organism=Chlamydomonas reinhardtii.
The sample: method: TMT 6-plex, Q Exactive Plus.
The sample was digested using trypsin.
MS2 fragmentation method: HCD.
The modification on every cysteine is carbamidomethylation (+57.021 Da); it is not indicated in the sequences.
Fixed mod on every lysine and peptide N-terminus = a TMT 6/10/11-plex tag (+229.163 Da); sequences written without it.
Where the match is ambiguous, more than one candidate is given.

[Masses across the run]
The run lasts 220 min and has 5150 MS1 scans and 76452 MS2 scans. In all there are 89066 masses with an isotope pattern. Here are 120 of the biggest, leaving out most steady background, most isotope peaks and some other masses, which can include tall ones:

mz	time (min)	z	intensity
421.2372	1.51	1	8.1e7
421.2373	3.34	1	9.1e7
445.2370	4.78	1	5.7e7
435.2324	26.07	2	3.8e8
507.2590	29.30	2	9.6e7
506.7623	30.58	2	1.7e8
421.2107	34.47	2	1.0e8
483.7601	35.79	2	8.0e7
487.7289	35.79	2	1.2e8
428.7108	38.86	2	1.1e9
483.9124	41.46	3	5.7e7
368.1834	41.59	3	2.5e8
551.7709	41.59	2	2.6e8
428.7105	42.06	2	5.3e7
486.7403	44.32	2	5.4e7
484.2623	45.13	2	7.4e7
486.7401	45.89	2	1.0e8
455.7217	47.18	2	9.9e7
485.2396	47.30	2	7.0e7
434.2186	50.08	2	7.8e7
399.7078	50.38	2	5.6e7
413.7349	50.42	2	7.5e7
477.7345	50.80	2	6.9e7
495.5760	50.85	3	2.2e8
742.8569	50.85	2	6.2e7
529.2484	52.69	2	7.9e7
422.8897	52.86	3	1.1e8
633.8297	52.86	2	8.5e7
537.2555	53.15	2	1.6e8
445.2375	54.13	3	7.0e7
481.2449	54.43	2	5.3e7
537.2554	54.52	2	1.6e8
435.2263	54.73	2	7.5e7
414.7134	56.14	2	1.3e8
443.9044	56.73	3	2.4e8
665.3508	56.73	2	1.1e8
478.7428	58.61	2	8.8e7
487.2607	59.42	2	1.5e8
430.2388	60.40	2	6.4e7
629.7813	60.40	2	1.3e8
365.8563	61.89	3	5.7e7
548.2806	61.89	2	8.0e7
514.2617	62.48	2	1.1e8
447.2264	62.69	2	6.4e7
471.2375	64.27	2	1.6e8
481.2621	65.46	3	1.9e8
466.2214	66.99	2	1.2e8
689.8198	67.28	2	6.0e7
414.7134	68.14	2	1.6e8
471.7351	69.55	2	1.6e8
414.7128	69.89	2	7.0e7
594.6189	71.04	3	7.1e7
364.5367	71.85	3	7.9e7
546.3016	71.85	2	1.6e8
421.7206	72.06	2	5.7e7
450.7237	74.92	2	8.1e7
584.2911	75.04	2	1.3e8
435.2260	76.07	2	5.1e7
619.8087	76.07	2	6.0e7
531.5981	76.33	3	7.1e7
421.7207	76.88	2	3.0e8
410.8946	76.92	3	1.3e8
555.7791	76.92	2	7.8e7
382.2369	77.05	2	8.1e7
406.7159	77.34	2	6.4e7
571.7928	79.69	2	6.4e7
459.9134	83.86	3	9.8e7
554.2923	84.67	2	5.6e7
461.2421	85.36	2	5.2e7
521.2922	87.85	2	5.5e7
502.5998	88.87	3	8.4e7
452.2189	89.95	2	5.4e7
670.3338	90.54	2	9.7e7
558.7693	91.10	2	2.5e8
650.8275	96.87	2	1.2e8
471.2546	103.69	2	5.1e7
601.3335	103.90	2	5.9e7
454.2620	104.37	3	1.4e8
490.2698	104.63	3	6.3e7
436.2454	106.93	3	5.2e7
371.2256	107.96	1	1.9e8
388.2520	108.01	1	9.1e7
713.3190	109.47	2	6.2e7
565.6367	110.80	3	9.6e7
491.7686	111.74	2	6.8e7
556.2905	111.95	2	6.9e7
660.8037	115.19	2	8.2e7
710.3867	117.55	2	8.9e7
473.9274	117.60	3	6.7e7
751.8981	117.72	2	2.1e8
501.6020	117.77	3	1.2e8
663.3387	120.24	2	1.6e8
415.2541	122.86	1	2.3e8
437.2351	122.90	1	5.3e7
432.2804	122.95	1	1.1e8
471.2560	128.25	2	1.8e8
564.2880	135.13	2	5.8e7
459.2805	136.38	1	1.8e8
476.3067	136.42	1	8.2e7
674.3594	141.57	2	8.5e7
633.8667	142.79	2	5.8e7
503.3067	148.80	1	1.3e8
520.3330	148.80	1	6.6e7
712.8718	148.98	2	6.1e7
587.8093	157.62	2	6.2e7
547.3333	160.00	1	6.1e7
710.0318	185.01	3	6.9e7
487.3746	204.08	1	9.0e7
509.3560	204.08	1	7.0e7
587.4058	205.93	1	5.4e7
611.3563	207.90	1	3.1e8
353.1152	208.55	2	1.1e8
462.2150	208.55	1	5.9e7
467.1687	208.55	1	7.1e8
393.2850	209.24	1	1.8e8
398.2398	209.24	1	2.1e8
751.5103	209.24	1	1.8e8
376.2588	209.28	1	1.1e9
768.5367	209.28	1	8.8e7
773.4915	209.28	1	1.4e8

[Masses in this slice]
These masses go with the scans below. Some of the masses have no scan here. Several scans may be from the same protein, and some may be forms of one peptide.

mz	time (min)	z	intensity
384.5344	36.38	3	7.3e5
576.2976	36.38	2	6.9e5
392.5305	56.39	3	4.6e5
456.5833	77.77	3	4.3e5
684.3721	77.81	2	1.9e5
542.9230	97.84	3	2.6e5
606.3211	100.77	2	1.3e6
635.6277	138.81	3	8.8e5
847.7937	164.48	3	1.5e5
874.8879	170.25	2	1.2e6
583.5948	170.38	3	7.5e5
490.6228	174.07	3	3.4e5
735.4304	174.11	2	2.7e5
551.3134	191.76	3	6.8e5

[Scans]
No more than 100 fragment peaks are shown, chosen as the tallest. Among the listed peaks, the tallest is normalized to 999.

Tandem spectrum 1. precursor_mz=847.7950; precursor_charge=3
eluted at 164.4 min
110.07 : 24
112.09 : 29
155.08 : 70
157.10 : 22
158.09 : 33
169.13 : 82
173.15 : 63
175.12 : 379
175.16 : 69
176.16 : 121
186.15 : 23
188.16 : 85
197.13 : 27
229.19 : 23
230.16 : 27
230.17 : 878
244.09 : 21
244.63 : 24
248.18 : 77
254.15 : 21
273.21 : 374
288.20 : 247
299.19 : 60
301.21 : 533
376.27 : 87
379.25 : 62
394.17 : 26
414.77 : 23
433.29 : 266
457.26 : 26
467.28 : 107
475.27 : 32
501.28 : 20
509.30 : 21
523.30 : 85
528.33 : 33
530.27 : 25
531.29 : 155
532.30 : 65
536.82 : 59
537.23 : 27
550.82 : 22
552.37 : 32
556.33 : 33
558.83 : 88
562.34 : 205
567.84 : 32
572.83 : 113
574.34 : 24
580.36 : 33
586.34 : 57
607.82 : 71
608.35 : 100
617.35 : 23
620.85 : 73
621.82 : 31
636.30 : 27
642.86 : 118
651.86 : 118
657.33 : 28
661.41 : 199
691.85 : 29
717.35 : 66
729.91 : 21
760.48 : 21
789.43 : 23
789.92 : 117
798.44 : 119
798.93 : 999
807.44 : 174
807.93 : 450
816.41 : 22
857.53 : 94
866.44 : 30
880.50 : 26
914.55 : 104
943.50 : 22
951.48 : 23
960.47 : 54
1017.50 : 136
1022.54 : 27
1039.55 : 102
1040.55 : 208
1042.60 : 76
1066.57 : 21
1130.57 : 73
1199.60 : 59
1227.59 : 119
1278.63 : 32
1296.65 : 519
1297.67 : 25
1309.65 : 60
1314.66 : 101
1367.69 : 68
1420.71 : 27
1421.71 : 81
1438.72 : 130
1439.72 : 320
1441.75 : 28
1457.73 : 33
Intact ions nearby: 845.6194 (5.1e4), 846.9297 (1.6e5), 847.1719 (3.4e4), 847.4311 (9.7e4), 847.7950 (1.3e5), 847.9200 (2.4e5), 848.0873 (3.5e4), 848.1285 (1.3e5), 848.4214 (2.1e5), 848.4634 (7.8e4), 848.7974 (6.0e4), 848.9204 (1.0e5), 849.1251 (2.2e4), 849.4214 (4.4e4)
Identified fragments:
- tag ion, 230.17
- int GPV, 254.15
- y1, 376.27
- b3-H3PO4²⁺, 379.25
- b4-H3PO4²⁺, 414.77
- y2, 433.29
- b6-H3PO4²⁺, 523.30
- y3, 562.34
- b7-H3PO4²⁺, 572.83
- b8-H3PO4²⁺, 608.35
- b7²⁺, 621.82
- b9-H3PO4²⁺, 651.86
- b8²⁺, 657.33
- y4, 661.41
- b9-H2O²⁺, 691.85
- b11-H3PO4²⁺, 729.91
- y5, 760.48
- y6, 857.53
- y7, 914.55
- y9, 1042.60
- b8-NH3, 1296.65
Match: KTS[+79.9663]ACGVASVGAGPVVEGK
Posterior probability: 75%
Lower-ranked matches: KT[+79.9663]SACGVASVGAGPVVEGK - 20%
Same sequence; the site is what is uncertain.

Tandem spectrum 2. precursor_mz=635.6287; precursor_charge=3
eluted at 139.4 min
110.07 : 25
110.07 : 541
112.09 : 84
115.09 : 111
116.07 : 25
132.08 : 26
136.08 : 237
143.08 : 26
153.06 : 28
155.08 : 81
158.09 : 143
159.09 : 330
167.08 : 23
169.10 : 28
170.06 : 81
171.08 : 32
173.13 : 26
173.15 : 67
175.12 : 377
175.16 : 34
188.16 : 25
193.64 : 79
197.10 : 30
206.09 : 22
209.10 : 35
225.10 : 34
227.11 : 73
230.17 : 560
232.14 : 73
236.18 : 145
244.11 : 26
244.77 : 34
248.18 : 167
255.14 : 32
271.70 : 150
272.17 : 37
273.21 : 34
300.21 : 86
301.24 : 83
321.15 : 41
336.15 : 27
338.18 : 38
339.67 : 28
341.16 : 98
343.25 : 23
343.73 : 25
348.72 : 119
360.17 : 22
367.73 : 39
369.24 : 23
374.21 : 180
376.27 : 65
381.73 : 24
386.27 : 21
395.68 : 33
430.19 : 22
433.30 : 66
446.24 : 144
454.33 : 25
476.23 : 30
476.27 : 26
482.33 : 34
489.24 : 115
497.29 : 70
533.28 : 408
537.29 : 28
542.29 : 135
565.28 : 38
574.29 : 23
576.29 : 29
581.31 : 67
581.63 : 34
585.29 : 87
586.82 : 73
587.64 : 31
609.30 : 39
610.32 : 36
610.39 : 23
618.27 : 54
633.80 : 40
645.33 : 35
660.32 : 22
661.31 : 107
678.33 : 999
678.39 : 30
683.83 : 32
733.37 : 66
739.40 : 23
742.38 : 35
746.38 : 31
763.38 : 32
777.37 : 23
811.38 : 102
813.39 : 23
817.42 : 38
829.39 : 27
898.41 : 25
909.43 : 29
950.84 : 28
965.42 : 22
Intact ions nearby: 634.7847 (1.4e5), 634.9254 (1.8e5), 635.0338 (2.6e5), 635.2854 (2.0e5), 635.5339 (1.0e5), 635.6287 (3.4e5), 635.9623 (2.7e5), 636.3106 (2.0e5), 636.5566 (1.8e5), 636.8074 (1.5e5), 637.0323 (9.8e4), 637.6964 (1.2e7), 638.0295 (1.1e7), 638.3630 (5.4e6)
Identified fragments:
- imm R-NH3, 112.09
- imm Y, 136.08
- y1-NH3, 158.09
- imm W, 159.09
- y1, 175.12
- b1²⁺, 193.64
- tag ion, 230.17
- y2-NH3, 321.15
- y2, 338.18
- y5²⁺, 339.67
- int PGW, 341.16
- b4-H3PO4²⁺, 348.72
- b1, 386.27
- b2-NH3, 482.33
- b9-H3PO4²⁺, 565.28
- b3-NH3, 610.39
- y5-NH3, 661.31
- y5, 678.33
Match: RIQS[+79.9663]M[+15.9949]GGGDPGWYR
Posterior probability: 90%

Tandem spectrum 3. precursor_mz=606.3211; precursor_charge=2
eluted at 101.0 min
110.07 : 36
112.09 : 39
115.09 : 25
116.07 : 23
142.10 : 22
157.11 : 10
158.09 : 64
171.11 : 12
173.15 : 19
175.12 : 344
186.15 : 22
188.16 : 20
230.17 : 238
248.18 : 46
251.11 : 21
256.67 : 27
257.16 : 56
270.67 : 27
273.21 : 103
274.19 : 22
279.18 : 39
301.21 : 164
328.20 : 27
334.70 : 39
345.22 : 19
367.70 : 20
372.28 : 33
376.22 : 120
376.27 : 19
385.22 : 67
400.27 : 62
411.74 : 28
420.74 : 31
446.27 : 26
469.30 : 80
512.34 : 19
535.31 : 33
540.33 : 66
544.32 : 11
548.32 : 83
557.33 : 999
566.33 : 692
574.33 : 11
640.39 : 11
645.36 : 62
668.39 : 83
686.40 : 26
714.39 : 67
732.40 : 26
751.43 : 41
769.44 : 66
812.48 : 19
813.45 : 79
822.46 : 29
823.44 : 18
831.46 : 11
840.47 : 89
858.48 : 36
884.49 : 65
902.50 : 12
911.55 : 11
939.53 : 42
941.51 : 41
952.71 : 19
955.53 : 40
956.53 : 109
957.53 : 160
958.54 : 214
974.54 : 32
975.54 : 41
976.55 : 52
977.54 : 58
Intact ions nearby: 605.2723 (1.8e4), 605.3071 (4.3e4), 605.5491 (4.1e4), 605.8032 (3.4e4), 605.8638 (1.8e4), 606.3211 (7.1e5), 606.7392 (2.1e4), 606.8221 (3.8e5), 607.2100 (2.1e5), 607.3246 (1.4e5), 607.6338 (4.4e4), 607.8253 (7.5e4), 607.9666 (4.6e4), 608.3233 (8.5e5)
Identified fragments:
- imm R-NH3, 112.09
- y1-H2O, 157.11
- y1-NH3, 158.09
- int AV, 171.11
- y1, 175.12
- tag ion, 230.17
- y2-NH3, 257.16
- a1, 273.21
- y2, 274.19
- b1, 301.21
- y3-NH3, 328.20
- y3, 345.22
- a2, 372.28
- b2, 400.27
- y4, 446.27
- b3-H3PO4, 469.30
- b4-H3PO4, 540.33
- parent-H3PO4²⁺, 557.33
- y5, 574.33
- y6, 645.36
- b5-H3PO4, 668.39
- y7-H3PO4, 714.39
- b6-H3PO4, 769.44
- y8-H3PO4, 813.45
- b7-H3PO4, 840.47
- b8-H3PO4, 939.53
Match: AVS[+79.9663]AQTAVR
Posterior probability: 99%

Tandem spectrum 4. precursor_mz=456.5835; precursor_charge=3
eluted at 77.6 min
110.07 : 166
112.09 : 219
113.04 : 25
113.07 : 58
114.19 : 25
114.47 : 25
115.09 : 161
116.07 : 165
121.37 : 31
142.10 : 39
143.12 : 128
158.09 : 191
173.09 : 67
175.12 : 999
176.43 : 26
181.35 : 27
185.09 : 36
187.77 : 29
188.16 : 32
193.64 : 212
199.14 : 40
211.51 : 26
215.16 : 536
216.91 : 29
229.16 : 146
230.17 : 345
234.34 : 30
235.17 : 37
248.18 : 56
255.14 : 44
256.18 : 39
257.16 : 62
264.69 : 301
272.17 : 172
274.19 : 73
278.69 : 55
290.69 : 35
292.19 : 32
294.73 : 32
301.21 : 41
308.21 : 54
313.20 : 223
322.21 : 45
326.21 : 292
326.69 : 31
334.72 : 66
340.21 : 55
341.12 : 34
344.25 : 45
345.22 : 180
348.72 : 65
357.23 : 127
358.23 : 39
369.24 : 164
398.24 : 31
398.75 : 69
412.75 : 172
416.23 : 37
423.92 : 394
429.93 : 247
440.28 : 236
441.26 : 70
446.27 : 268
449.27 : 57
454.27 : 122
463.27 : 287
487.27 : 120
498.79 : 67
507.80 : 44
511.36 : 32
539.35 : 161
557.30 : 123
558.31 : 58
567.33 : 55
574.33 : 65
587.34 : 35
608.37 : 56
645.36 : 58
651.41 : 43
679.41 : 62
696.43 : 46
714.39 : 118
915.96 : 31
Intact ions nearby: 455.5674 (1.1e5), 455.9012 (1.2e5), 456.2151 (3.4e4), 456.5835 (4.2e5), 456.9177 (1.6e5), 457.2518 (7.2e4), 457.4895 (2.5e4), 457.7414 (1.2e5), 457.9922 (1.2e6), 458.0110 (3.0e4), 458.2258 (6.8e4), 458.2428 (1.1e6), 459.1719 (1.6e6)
Against scan 3, this peptide measures about 156.10 Da heavier. The peaks in common include that scan's y1, y2, y3, y4, y5 and y6.
Identified fragments:
- imm R-NH3, 112.09
- y1-NH3, 158.09
- int TA, 173.09
- y1, 175.12
- b1²⁺, 193.64
- b2²⁺, 229.16
- tag ion, 230.17
- y2-NH3, 257.16
- y2, 274.19
- b3²⁺, 278.69
- b4-H3PO4²⁺, 313.20
- y3, 345.22
- b5-H3PO4²⁺, 348.72
- b6-H3PO4²⁺, 412.75
- parent-H3PO4³⁺, 423.92
- b2-NH3, 440.28
- y4, 446.27
- b7-H3PO4²⁺, 463.27
- b8-H3PO4²⁺, 498.79
- b3-NH3, 539.35
- y5-NH3, 557.30
- y5, 574.33
- y6, 645.36
- b5-H3PO4, 696.43
- y7-H3PO4, 714.39
Match: RAVS[+79.9663]AQTAVR
Posterior probability: 99%

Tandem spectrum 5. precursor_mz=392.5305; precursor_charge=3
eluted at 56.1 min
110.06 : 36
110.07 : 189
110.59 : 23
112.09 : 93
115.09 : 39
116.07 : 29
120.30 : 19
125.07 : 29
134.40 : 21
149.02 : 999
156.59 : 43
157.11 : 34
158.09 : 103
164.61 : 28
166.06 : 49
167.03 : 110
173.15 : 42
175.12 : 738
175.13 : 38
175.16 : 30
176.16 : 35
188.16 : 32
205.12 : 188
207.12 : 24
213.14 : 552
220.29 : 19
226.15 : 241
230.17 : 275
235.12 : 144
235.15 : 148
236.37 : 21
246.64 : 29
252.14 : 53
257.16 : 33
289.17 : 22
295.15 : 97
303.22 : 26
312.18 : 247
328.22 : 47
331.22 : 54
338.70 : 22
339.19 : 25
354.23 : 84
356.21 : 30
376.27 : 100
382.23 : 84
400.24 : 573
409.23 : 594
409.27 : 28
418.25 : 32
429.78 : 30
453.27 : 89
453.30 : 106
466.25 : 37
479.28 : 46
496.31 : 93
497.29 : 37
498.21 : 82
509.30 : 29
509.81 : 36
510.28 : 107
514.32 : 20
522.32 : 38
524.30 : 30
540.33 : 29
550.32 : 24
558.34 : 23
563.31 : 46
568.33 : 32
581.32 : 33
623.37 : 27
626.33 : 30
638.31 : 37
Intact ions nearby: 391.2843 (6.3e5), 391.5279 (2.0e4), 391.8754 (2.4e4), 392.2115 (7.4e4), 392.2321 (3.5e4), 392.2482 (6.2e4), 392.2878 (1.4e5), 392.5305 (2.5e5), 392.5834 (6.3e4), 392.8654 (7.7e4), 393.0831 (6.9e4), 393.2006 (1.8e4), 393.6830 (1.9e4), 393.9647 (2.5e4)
Identified fragments:
- imm H, 110.07
- imm R-NH3, 112.09
- y2²⁺, 156.59
- y1-H2O, 157.11
- y1-NH3, 158.09
- y1, 175.12
- y3²⁺, 205.12
- int PH-CO, 207.12
- tag ion, 230.17
- int PH, 235.12
- y4-H2O²⁺, 246.64
- y2-NH3, 295.15
- a1, 303.22
- y2, 312.18
- b1, 331.22
- b2-H3PO4, 400.24
- y3, 409.23
- b3-H3PO4, 497.29
- b2, 498.21
- y4, 510.28
- y5-H2O, 563.31
- b4-H3PO4, 568.33
- y5, 581.32
Match: TS[+79.9663]PATPHR
Posterior probability: 98%

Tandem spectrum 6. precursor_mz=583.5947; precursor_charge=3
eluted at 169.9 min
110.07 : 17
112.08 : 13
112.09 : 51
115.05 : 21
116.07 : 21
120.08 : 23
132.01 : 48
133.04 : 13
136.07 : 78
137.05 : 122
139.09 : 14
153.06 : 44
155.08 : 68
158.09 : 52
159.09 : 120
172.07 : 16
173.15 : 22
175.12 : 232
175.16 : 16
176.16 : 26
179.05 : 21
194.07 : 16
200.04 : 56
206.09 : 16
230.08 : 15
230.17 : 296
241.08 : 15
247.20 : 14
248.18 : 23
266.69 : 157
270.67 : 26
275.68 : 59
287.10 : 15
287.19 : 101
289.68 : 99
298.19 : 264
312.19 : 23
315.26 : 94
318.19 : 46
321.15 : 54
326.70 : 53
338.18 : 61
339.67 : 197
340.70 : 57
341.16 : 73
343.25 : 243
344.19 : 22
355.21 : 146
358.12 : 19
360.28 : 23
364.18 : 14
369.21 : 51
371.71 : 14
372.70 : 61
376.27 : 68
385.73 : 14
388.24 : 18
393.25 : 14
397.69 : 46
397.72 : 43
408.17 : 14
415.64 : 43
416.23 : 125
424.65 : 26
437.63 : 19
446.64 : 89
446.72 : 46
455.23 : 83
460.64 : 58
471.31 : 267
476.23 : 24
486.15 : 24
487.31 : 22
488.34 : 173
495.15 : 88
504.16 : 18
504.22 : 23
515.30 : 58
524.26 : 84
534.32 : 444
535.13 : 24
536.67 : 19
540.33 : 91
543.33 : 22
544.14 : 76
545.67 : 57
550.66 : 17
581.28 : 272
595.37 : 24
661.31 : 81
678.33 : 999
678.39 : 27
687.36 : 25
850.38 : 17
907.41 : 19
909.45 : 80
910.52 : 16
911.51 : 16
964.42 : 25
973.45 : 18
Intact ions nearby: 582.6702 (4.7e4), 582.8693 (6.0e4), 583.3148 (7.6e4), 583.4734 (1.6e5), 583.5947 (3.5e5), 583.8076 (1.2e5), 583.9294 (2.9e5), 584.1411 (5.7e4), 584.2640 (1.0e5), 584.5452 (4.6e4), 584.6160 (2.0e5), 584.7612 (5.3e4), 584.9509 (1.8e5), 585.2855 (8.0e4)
Relative to scan 2, this peptide measures about 156.10 Da lighter. Recurring here: scan 2's y1, y2, y5 and y5²⁺.
Identified fragments:
- imm R-NH3, 112.09
- int GG, 115.05
- imm Y, 136.07
- int PG, 155.08
- y1-NH3, 158.09
- imm W, 159.09
- int GGG, 172.07
- y1, 175.12
- int GGD, 230.08
- tag ion, 230.17
- int GGGD, 287.10
- a1, 315.26
- y2-NH3, 321.15
- y2, 338.18
- y5²⁺, 339.67
- int PGW, 341.16
- b1, 343.25
- b2, 471.31
- int PGWY, 504.22
- y3, 524.26
- b3-H3PO4, 540.33
- y4, 581.28
- y5-NH3, 661.31
- y5, 678.33
- b4-H3PO4, 687.36
- y7, 850.38
- y8, 907.41
- y9, 964.42
- b8-H3PO4, 973.45
Match: IQS[+79.9663]M[+15.9949]GGGDPGWYR
Posterior probability: 99%

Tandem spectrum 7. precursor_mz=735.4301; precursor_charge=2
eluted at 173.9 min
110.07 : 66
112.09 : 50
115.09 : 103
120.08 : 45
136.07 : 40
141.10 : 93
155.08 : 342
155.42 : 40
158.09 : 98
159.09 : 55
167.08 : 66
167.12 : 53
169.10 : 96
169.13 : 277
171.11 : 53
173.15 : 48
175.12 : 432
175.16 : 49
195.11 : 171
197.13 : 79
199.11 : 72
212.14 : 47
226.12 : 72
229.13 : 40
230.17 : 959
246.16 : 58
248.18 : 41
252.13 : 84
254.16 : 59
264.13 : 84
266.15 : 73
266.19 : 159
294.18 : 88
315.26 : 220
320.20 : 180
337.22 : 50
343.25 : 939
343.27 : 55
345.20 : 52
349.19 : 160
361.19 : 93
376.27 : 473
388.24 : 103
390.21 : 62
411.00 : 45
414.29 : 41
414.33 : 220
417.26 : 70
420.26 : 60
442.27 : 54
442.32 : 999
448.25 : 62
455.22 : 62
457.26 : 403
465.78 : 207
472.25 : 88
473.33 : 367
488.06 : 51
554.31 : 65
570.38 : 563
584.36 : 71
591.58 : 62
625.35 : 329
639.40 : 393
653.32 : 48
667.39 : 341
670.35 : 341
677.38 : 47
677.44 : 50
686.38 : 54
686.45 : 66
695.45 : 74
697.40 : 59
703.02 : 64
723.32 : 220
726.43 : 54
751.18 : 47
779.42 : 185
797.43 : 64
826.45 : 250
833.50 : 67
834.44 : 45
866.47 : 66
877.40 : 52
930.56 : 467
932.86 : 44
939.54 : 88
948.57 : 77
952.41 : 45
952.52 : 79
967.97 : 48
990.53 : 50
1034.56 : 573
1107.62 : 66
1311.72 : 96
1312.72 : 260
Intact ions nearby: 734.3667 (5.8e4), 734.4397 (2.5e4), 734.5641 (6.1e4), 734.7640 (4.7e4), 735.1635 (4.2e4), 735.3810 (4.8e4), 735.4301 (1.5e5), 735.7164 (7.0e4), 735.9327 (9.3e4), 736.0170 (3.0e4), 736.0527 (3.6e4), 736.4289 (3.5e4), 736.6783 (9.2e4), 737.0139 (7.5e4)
Identified fragments:
- tag ion, 230.17
- int VPP, 294.18
- a1, 315.26
- y4-H3PO4²⁺, 320.20
- b1, 343.25
- y1, 376.27
- a2, 414.33
- y6-H3PO4²⁺, 417.26
- b2, 442.32
- y7-H3PO4²⁺, 465.78
- y2, 473.33
- y3, 570.38
- y4-H3PO4, 639.40
- parent-H2O²⁺, 726.43
- y6-H3PO4, 833.50
- y5, 834.44
- y7-H3PO4, 930.56
Match: LVPPPS[+79.9663]PPK
Posterior probability: 99%

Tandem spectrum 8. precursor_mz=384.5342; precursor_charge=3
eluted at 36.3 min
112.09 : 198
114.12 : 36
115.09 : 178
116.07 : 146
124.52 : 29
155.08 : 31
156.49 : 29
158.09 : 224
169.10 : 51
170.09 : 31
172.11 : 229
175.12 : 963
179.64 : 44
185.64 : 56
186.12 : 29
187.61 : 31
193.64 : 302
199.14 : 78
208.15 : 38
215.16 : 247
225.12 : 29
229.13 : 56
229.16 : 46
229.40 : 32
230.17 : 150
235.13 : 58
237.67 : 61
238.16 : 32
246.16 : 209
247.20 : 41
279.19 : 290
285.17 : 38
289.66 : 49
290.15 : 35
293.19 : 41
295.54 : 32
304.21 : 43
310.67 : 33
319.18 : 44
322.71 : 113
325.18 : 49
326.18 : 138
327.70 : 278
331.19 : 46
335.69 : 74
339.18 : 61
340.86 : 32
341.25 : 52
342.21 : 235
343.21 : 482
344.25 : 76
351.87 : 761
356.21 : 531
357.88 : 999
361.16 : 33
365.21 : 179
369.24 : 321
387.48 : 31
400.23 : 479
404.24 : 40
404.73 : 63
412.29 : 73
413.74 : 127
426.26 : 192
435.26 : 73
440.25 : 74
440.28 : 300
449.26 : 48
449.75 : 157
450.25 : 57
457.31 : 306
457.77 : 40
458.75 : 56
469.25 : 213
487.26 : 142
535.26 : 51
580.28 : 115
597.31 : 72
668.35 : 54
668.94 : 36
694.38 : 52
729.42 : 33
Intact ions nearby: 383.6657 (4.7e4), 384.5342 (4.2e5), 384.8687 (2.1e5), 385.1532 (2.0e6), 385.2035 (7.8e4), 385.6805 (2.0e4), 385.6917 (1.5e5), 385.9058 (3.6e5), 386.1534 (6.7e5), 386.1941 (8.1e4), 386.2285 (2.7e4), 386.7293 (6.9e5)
Identified fragments:
- imm R-NH3, 112.09
- int GP, 155.08
- y1-NH3, 158.09
- int PA, 169.10
- y3²⁺, 172.11
- y1, 175.12
- b1²⁺, 193.64
- y2-NH3, 229.13
- b2²⁺, 229.16
- tag ion, 230.17
- y5-H3PO4²⁺, 235.13
- y2, 246.16
- b3²⁺, 293.19
- y3-NH3, 326.18
- b4-H3PO4²⁺, 327.70
- y3, 343.21
- parent-H3PO4³⁺, 351.87
- b5-H3PO4²⁺, 356.21
- y4, 400.23
- b6-H3PO4²⁺, 404.73
- b7-H3PO4²⁺, 440.25
- b2-NH3, 440.28
- b2, 457.31
- y5-H3PO4, 469.25
- y6-H3PO4, 597.31
- y7-H3PO4, 668.35
Match: RAQS[+79.9663]GPAR
Posterior probability: 99%

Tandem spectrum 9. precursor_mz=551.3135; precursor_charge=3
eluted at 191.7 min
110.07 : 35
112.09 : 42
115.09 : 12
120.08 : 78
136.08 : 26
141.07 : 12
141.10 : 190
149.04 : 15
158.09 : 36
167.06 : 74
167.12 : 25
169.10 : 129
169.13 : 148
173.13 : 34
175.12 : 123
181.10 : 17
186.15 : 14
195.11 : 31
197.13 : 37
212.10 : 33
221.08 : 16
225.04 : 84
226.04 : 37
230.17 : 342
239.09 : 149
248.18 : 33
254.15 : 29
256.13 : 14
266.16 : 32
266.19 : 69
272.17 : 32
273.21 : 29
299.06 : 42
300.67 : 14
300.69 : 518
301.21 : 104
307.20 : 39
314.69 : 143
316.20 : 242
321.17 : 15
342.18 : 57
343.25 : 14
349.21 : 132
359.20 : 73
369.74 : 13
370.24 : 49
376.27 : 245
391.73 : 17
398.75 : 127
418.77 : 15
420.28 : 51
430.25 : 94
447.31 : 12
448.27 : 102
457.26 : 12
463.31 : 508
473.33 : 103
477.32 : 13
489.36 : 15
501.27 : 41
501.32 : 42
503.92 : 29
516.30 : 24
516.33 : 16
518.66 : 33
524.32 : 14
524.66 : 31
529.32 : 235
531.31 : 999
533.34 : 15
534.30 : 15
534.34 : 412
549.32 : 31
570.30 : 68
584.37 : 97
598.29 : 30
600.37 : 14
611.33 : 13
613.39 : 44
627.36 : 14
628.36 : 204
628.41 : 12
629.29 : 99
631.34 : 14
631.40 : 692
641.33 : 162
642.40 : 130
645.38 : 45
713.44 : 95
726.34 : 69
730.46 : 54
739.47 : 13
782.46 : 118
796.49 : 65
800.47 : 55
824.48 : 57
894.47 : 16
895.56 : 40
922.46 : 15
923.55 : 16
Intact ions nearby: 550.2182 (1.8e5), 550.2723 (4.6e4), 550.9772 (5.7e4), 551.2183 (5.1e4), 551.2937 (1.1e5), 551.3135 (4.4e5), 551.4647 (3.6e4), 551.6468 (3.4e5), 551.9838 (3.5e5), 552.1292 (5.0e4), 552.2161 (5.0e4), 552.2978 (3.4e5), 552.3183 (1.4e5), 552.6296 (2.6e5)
Identified fragments:
- imm F, 120.08
- int PA-CO, 141.10
- int PP-CO, 167.12
- int PA, 169.10
- int PV-CO, 169.13
- int PP, 195.11
- int PV, 197.13
- tag ion, 230.17
- int PAS, 256.13
- a1, 273.21
- b1, 301.21
- y4-H2O²⁺, 307.20
- y4²⁺, 316.20
- y1, 376.27
- a2, 420.28
- b2, 448.27
- y2, 463.31
- y3-H2O, 516.33
- parent-H3PO4³⁺, 518.66
- b3-H3PO4, 531.31
- y3, 534.34
- y4-H2O, 613.39
- b4-H3PO4, 628.36
- b3, 629.29
- y4, 631.40
- y5-NH3, 713.44
- b4, 726.34
- y5, 730.46
- b6-H3PO4, 824.48
- a6, 894.47
- b6, 922.46
- b7-H3PO4, 923.55
Match: AFT[+79.9663]PPVVPASK
Posterior probability: 99%

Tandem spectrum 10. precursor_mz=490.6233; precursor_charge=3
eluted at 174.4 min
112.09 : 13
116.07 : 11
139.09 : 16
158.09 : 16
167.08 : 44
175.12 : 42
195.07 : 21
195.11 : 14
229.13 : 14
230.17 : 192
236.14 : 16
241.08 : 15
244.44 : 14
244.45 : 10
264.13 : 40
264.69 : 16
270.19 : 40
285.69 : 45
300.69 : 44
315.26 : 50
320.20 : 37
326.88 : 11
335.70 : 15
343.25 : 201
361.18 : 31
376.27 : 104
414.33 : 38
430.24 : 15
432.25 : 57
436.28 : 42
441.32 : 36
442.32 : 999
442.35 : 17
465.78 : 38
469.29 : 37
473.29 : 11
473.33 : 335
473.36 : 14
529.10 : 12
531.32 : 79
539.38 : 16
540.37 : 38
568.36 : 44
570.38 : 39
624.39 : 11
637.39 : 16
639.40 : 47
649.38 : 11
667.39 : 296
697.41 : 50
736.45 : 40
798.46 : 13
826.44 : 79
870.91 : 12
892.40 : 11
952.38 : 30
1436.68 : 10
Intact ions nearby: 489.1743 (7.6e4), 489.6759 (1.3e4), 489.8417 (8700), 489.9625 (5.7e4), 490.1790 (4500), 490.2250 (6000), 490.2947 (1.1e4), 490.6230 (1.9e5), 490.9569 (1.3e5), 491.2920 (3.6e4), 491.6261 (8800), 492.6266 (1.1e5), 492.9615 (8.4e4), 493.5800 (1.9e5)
The same neutral mass as scan 7, in a different charge state and at about the same time. Recurring here: scan 7's b1, b2, y1, y2 and y3.
Identified fragments:
- int PP, 195.11
- tag ion, 230.17
- y3²⁺, 285.69
- a1, 315.26
- y4-H3PO4²⁺, 320.20
- b1, 343.25
- y1, 376.27
- a2, 414.33
- b2, 442.32
- y7-H3PO4²⁺, 465.78
- y2, 473.33
- b3, 539.38
- y3, 570.38
- y4-H3PO4, 639.40
- y5-H3PO4, 736.45
Match: LVPPPS[+79.9663]PPK
Posterior probability: 99%

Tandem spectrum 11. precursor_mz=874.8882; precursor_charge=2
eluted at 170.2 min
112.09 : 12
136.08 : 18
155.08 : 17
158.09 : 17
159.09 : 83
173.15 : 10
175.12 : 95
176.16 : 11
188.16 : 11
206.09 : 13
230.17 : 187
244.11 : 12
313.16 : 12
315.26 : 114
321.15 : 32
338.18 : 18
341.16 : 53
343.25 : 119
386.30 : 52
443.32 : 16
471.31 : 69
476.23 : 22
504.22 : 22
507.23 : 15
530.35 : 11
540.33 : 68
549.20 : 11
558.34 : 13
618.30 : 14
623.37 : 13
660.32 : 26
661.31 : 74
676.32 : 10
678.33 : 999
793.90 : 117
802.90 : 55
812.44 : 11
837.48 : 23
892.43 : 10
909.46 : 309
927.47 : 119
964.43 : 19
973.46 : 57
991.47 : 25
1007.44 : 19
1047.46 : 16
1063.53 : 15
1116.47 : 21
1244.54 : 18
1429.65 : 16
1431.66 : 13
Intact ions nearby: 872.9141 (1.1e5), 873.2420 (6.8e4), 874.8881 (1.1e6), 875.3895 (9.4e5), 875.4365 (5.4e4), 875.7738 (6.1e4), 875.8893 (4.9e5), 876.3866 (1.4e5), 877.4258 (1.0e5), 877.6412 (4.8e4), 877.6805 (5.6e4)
Same neutral mass as scan 6, in a different charge state and at about the same time. Recurring here: that scan's b1, b2, y1, y2, y5 and y9.
Identified fragments:
- imm R-NH3, 112.09
- imm Y, 136.08
- int PG, 155.08
- y1-NH3, 158.09
- imm W, 159.09
- y1, 175.12
- tag ion, 230.17
- int GW, 244.11
- a1, 315.26
- y2-NH3, 321.15
- y2, 338.18
- int PGW, 341.16
- b1, 343.25
- a2, 443.32
- b2, 471.31
- int PGWY, 504.22
- y3-NH3, 507.23
- b3-H3PO4, 540.33
- y5-NH3, 661.31
- y5, 678.33
- y9, 964.43
- b8-H3PO4, 973.46
- b8-CH4SO, 1007.44
- y10-CH4SO, 1047.46
Match: IQS[+79.9663]M[+15.9949]GGGDPGWYR
Posterior probability: 99%

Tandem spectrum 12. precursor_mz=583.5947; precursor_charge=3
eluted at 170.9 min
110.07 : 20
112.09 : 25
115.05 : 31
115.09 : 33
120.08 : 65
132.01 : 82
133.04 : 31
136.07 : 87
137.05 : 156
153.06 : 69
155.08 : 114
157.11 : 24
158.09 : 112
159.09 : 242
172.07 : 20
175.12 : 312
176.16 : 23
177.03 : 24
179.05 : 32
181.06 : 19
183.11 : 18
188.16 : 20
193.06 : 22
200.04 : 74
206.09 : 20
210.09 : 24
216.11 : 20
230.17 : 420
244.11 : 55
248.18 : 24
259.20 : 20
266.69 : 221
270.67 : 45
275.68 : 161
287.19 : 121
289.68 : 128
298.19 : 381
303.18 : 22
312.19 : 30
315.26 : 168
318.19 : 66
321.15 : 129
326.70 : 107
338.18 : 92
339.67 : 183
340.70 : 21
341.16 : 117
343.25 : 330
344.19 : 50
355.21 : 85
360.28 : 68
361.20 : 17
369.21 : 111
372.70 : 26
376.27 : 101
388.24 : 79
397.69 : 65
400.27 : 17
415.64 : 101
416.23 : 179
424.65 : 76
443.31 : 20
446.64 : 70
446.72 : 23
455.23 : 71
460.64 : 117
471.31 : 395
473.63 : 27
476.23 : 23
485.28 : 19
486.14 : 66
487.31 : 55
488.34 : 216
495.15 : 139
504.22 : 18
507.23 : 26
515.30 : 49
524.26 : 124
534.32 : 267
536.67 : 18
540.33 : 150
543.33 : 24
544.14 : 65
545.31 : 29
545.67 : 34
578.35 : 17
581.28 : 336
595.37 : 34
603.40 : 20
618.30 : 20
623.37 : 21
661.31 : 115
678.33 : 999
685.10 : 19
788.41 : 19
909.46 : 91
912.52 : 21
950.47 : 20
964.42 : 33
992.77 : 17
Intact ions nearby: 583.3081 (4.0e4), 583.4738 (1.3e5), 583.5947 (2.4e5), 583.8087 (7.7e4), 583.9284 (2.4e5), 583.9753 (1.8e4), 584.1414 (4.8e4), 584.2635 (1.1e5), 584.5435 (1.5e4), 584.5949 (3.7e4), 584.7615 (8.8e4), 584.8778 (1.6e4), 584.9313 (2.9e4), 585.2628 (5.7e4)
Same precursor as scan 6. Recurring here: scan 6's b2, y1, y2, y3, y4, y5, y5²⁺ and y9.
Identified fragments:
- imm R-NH3, 112.09
- int GG, 115.05
- imm Y, 136.07
- int PG, 155.08
- y1-H2O, 157.11
- y1-NH3, 158.09
- imm W, 159.09
- int GGG, 172.07
- y1, 175.12
- int GW-CO, 216.11
- tag ion, 230.17
- int GW, 244.11
- a1, 315.26
- y2-NH3, 321.15
- y2, 338.18
- y5²⁺, 339.67
- int PGW, 341.16
- b1, 343.25
- a2, 443.31
- b2, 471.31
- int PGWY, 504.22
- y3-NH3, 507.23
- y3, 524.26
- b3-H3PO4, 540.33
- y4, 581.28
- y5-NH3, 661.31
- y5, 678.33
- y9, 964.42
Match: IQS[+79.9663]M[+15.9949]GGGDPGWYR
Posterior probability: 99%

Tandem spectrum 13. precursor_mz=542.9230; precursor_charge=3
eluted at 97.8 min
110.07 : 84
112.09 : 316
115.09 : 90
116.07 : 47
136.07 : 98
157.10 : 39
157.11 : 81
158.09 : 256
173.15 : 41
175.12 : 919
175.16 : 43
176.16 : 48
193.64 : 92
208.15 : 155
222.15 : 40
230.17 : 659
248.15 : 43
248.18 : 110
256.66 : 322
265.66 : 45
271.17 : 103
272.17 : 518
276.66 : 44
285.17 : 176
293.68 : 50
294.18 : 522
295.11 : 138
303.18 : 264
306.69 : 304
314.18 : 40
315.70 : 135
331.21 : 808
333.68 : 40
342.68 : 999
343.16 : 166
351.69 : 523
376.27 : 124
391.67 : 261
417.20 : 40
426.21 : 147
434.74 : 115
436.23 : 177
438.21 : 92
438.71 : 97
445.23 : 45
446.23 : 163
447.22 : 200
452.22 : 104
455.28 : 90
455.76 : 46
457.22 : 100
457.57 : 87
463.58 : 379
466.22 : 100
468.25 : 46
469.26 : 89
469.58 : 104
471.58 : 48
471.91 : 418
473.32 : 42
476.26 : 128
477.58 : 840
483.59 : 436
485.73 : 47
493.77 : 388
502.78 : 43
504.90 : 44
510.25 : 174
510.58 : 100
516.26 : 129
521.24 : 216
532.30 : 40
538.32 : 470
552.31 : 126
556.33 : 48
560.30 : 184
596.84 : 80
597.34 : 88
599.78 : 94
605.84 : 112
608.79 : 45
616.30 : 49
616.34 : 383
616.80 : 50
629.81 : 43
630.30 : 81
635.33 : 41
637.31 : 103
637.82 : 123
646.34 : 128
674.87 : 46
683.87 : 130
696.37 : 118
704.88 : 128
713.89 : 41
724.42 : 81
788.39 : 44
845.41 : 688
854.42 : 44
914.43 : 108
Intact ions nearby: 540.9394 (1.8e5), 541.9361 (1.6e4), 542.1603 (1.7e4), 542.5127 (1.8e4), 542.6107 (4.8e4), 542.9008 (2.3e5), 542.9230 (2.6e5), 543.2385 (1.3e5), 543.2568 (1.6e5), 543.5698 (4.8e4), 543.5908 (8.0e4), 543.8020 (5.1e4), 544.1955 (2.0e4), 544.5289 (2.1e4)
Identified fragments:
- imm R-NH3, 112.09
- y1-H2O, 157.11
- y1-NH3, 158.09
- y1, 175.12
- b1²⁺, 193.64
- b2²⁺, 222.15
- tag ion, 230.17
- b3-H3PO4²⁺, 256.66
- b4-H3PO4²⁺, 285.17
- y3-NH3, 314.18
- y3, 331.21
- b5-H3PO4²⁺, 342.68
- b5²⁺, 391.67
- y4, 446.23
- b8-H3PO4²⁺, 457.22
- b9-H3PO4²⁺, 485.73
- b11-H3PO4²⁺, 599.78
- y6, 616.34
- y8, 788.39
- y9, 845.41
Match: RGS[+79.9663]GN[+0.9840]GGDGLDGVR
Posterior probability: 90%

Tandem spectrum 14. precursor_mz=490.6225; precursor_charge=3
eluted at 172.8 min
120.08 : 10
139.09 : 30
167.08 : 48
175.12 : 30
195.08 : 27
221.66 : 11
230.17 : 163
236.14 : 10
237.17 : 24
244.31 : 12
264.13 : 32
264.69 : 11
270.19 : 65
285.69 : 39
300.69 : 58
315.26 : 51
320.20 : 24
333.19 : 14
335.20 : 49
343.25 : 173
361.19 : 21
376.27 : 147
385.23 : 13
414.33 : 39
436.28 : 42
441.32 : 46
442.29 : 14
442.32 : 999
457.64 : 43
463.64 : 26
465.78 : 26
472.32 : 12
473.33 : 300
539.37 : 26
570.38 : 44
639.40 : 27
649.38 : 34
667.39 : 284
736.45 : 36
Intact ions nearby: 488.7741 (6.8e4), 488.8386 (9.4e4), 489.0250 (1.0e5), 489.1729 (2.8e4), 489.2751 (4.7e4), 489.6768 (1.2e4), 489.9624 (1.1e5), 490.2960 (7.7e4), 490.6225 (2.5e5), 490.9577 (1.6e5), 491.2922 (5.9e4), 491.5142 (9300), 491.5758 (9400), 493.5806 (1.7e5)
Same neutral mass as scan 7, in a different charge state. Recurring here: scan 7's b1, b2, y1, y2 and y3.
Identified fragments:
- tag ion, 230.17
- y2²⁺, 237.17
- y3²⁺, 285.69
- a1, 315.26
- y4-H3PO4²⁺, 320.20
- b1, 343.25
- y1, 376.27
- a2, 414.33
- b2, 442.32
- y7-H3PO4²⁺, 465.78
- y2, 473.33
- b3, 539.37
- y3, 570.38
- y4-H3PO4, 639.40
- y5-H3PO4, 736.45
Match: LVPPPS[+79.9663]PPK
Posterior probability: 99%

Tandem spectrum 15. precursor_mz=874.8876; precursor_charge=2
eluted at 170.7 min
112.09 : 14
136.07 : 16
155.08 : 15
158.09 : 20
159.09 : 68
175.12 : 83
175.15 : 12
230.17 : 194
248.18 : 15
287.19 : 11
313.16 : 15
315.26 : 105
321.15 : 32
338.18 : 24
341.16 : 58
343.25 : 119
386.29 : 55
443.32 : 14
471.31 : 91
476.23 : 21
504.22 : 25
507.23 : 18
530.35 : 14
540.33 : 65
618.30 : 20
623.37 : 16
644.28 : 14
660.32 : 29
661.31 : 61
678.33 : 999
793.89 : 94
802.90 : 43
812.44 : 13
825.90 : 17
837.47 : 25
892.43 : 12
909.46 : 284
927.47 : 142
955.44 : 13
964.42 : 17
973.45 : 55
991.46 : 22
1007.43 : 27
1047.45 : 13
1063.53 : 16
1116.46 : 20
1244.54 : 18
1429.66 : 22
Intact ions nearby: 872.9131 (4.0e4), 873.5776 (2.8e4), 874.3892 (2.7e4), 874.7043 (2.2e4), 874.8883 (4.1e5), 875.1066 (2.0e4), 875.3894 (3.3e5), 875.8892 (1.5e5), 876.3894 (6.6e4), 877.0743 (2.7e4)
The same precursor as scan 11. The peaks in common include that scan's b1, b2, y1, y2, y5 and y9.
Identified fragments:
- imm R-NH3, 112.09
- imm Y, 136.07
- int PG, 155.08
- y1-NH3, 158.09
- imm W, 159.09
- y1, 175.12
- tag ion, 230.17
- a1, 315.26
- y2-NH3, 321.15
- y2, 338.18
- int PGW, 341.16
- b1, 343.25
- a2, 443.32
- b2, 471.31
- int PGWY, 504.22
- y3-NH3, 507.23
- b3-H3PO4, 540.33
- y5-NH3, 661.31
- y5, 678.33
- parent-H3PO4²⁺, 825.90
- y9, 964.42
- b8-H3PO4, 973.45
- b8-CH4SO, 1007.43
- y10-CH4SO, 1047.45
Match: IQS[+79.9663]M[+15.9949]GGGDPGWYR
Posterior probability: 99%

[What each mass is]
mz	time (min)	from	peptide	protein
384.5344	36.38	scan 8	RAQS[+79.9663]GPAR	CFA20 domain-containing protein (A0A2K3DRK1)
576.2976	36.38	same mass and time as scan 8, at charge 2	RAQS[+79.9663]GPAR	CFA20 domain-containing protein (A0A2K3DRK1)
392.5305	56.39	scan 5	TS[+79.9663]PATPHR	CFA20 domain-containing protein (A0A2K3DRK1)
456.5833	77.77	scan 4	RAVS[+79.9663]AQTAVR	CFA20 domain-containing protein (A0A2K3DRK1)
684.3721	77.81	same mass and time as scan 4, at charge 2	RAVS[+79.9663]AQTAVR	CFA20 domain-containing protein (A0A2K3DRK1)
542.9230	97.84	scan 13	RGS[+79.9663]GN[+0.9840]GGDGLDGVR	CFA20 domain-containing protein (A0A2K3DRK1)
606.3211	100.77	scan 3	AVS[+79.9663]AQTAVR	CFA20 domain-containing protein (A0A2K3DRK1)
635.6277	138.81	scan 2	RIQS[+79.9663]M[+15.9949]GGGDPGWYR	CFAP74
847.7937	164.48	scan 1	KTS[+79.9663]ACGVASVGAGPVVEGK (site uncertain)	Uncharacterized protein (A0A2K3DZF3)
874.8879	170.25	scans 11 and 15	IQS[+79.9663]M[+15.9949]GGGDPGWYR	CFAP74
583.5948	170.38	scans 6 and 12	IQS[+79.9663]M[+15.9949]GGGDPGWYR	CFAP74
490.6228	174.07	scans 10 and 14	LVPPPS[+79.9663]PPK	CFAP74
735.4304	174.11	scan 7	LVPPPS[+79.9663]PPK	CFAP74
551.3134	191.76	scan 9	AFT[+79.9663]PPVVPASK	CFA20 domain-containing protein (A0A2K3DRK1)

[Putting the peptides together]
- Scans 2, 6, 7, 10, 11, 12, 14 and 15: 3 peptides of Cilia- and flagella-associated protein 74 (CFAP74, D4P3R7). These scans cover residues 1348-1361 and 1929-1937 of its 1940 residues.
- Scans 3, 4, 5, 8, 9 and 13: 6 peptides of CFA20 domain-containing protein (CHLRE_06g309750v5, A0A2K3DRK1). These scans cover residues 525-534, 596-603, 968-975, 1321-1334 and 1422-1432 of its 1514 residues.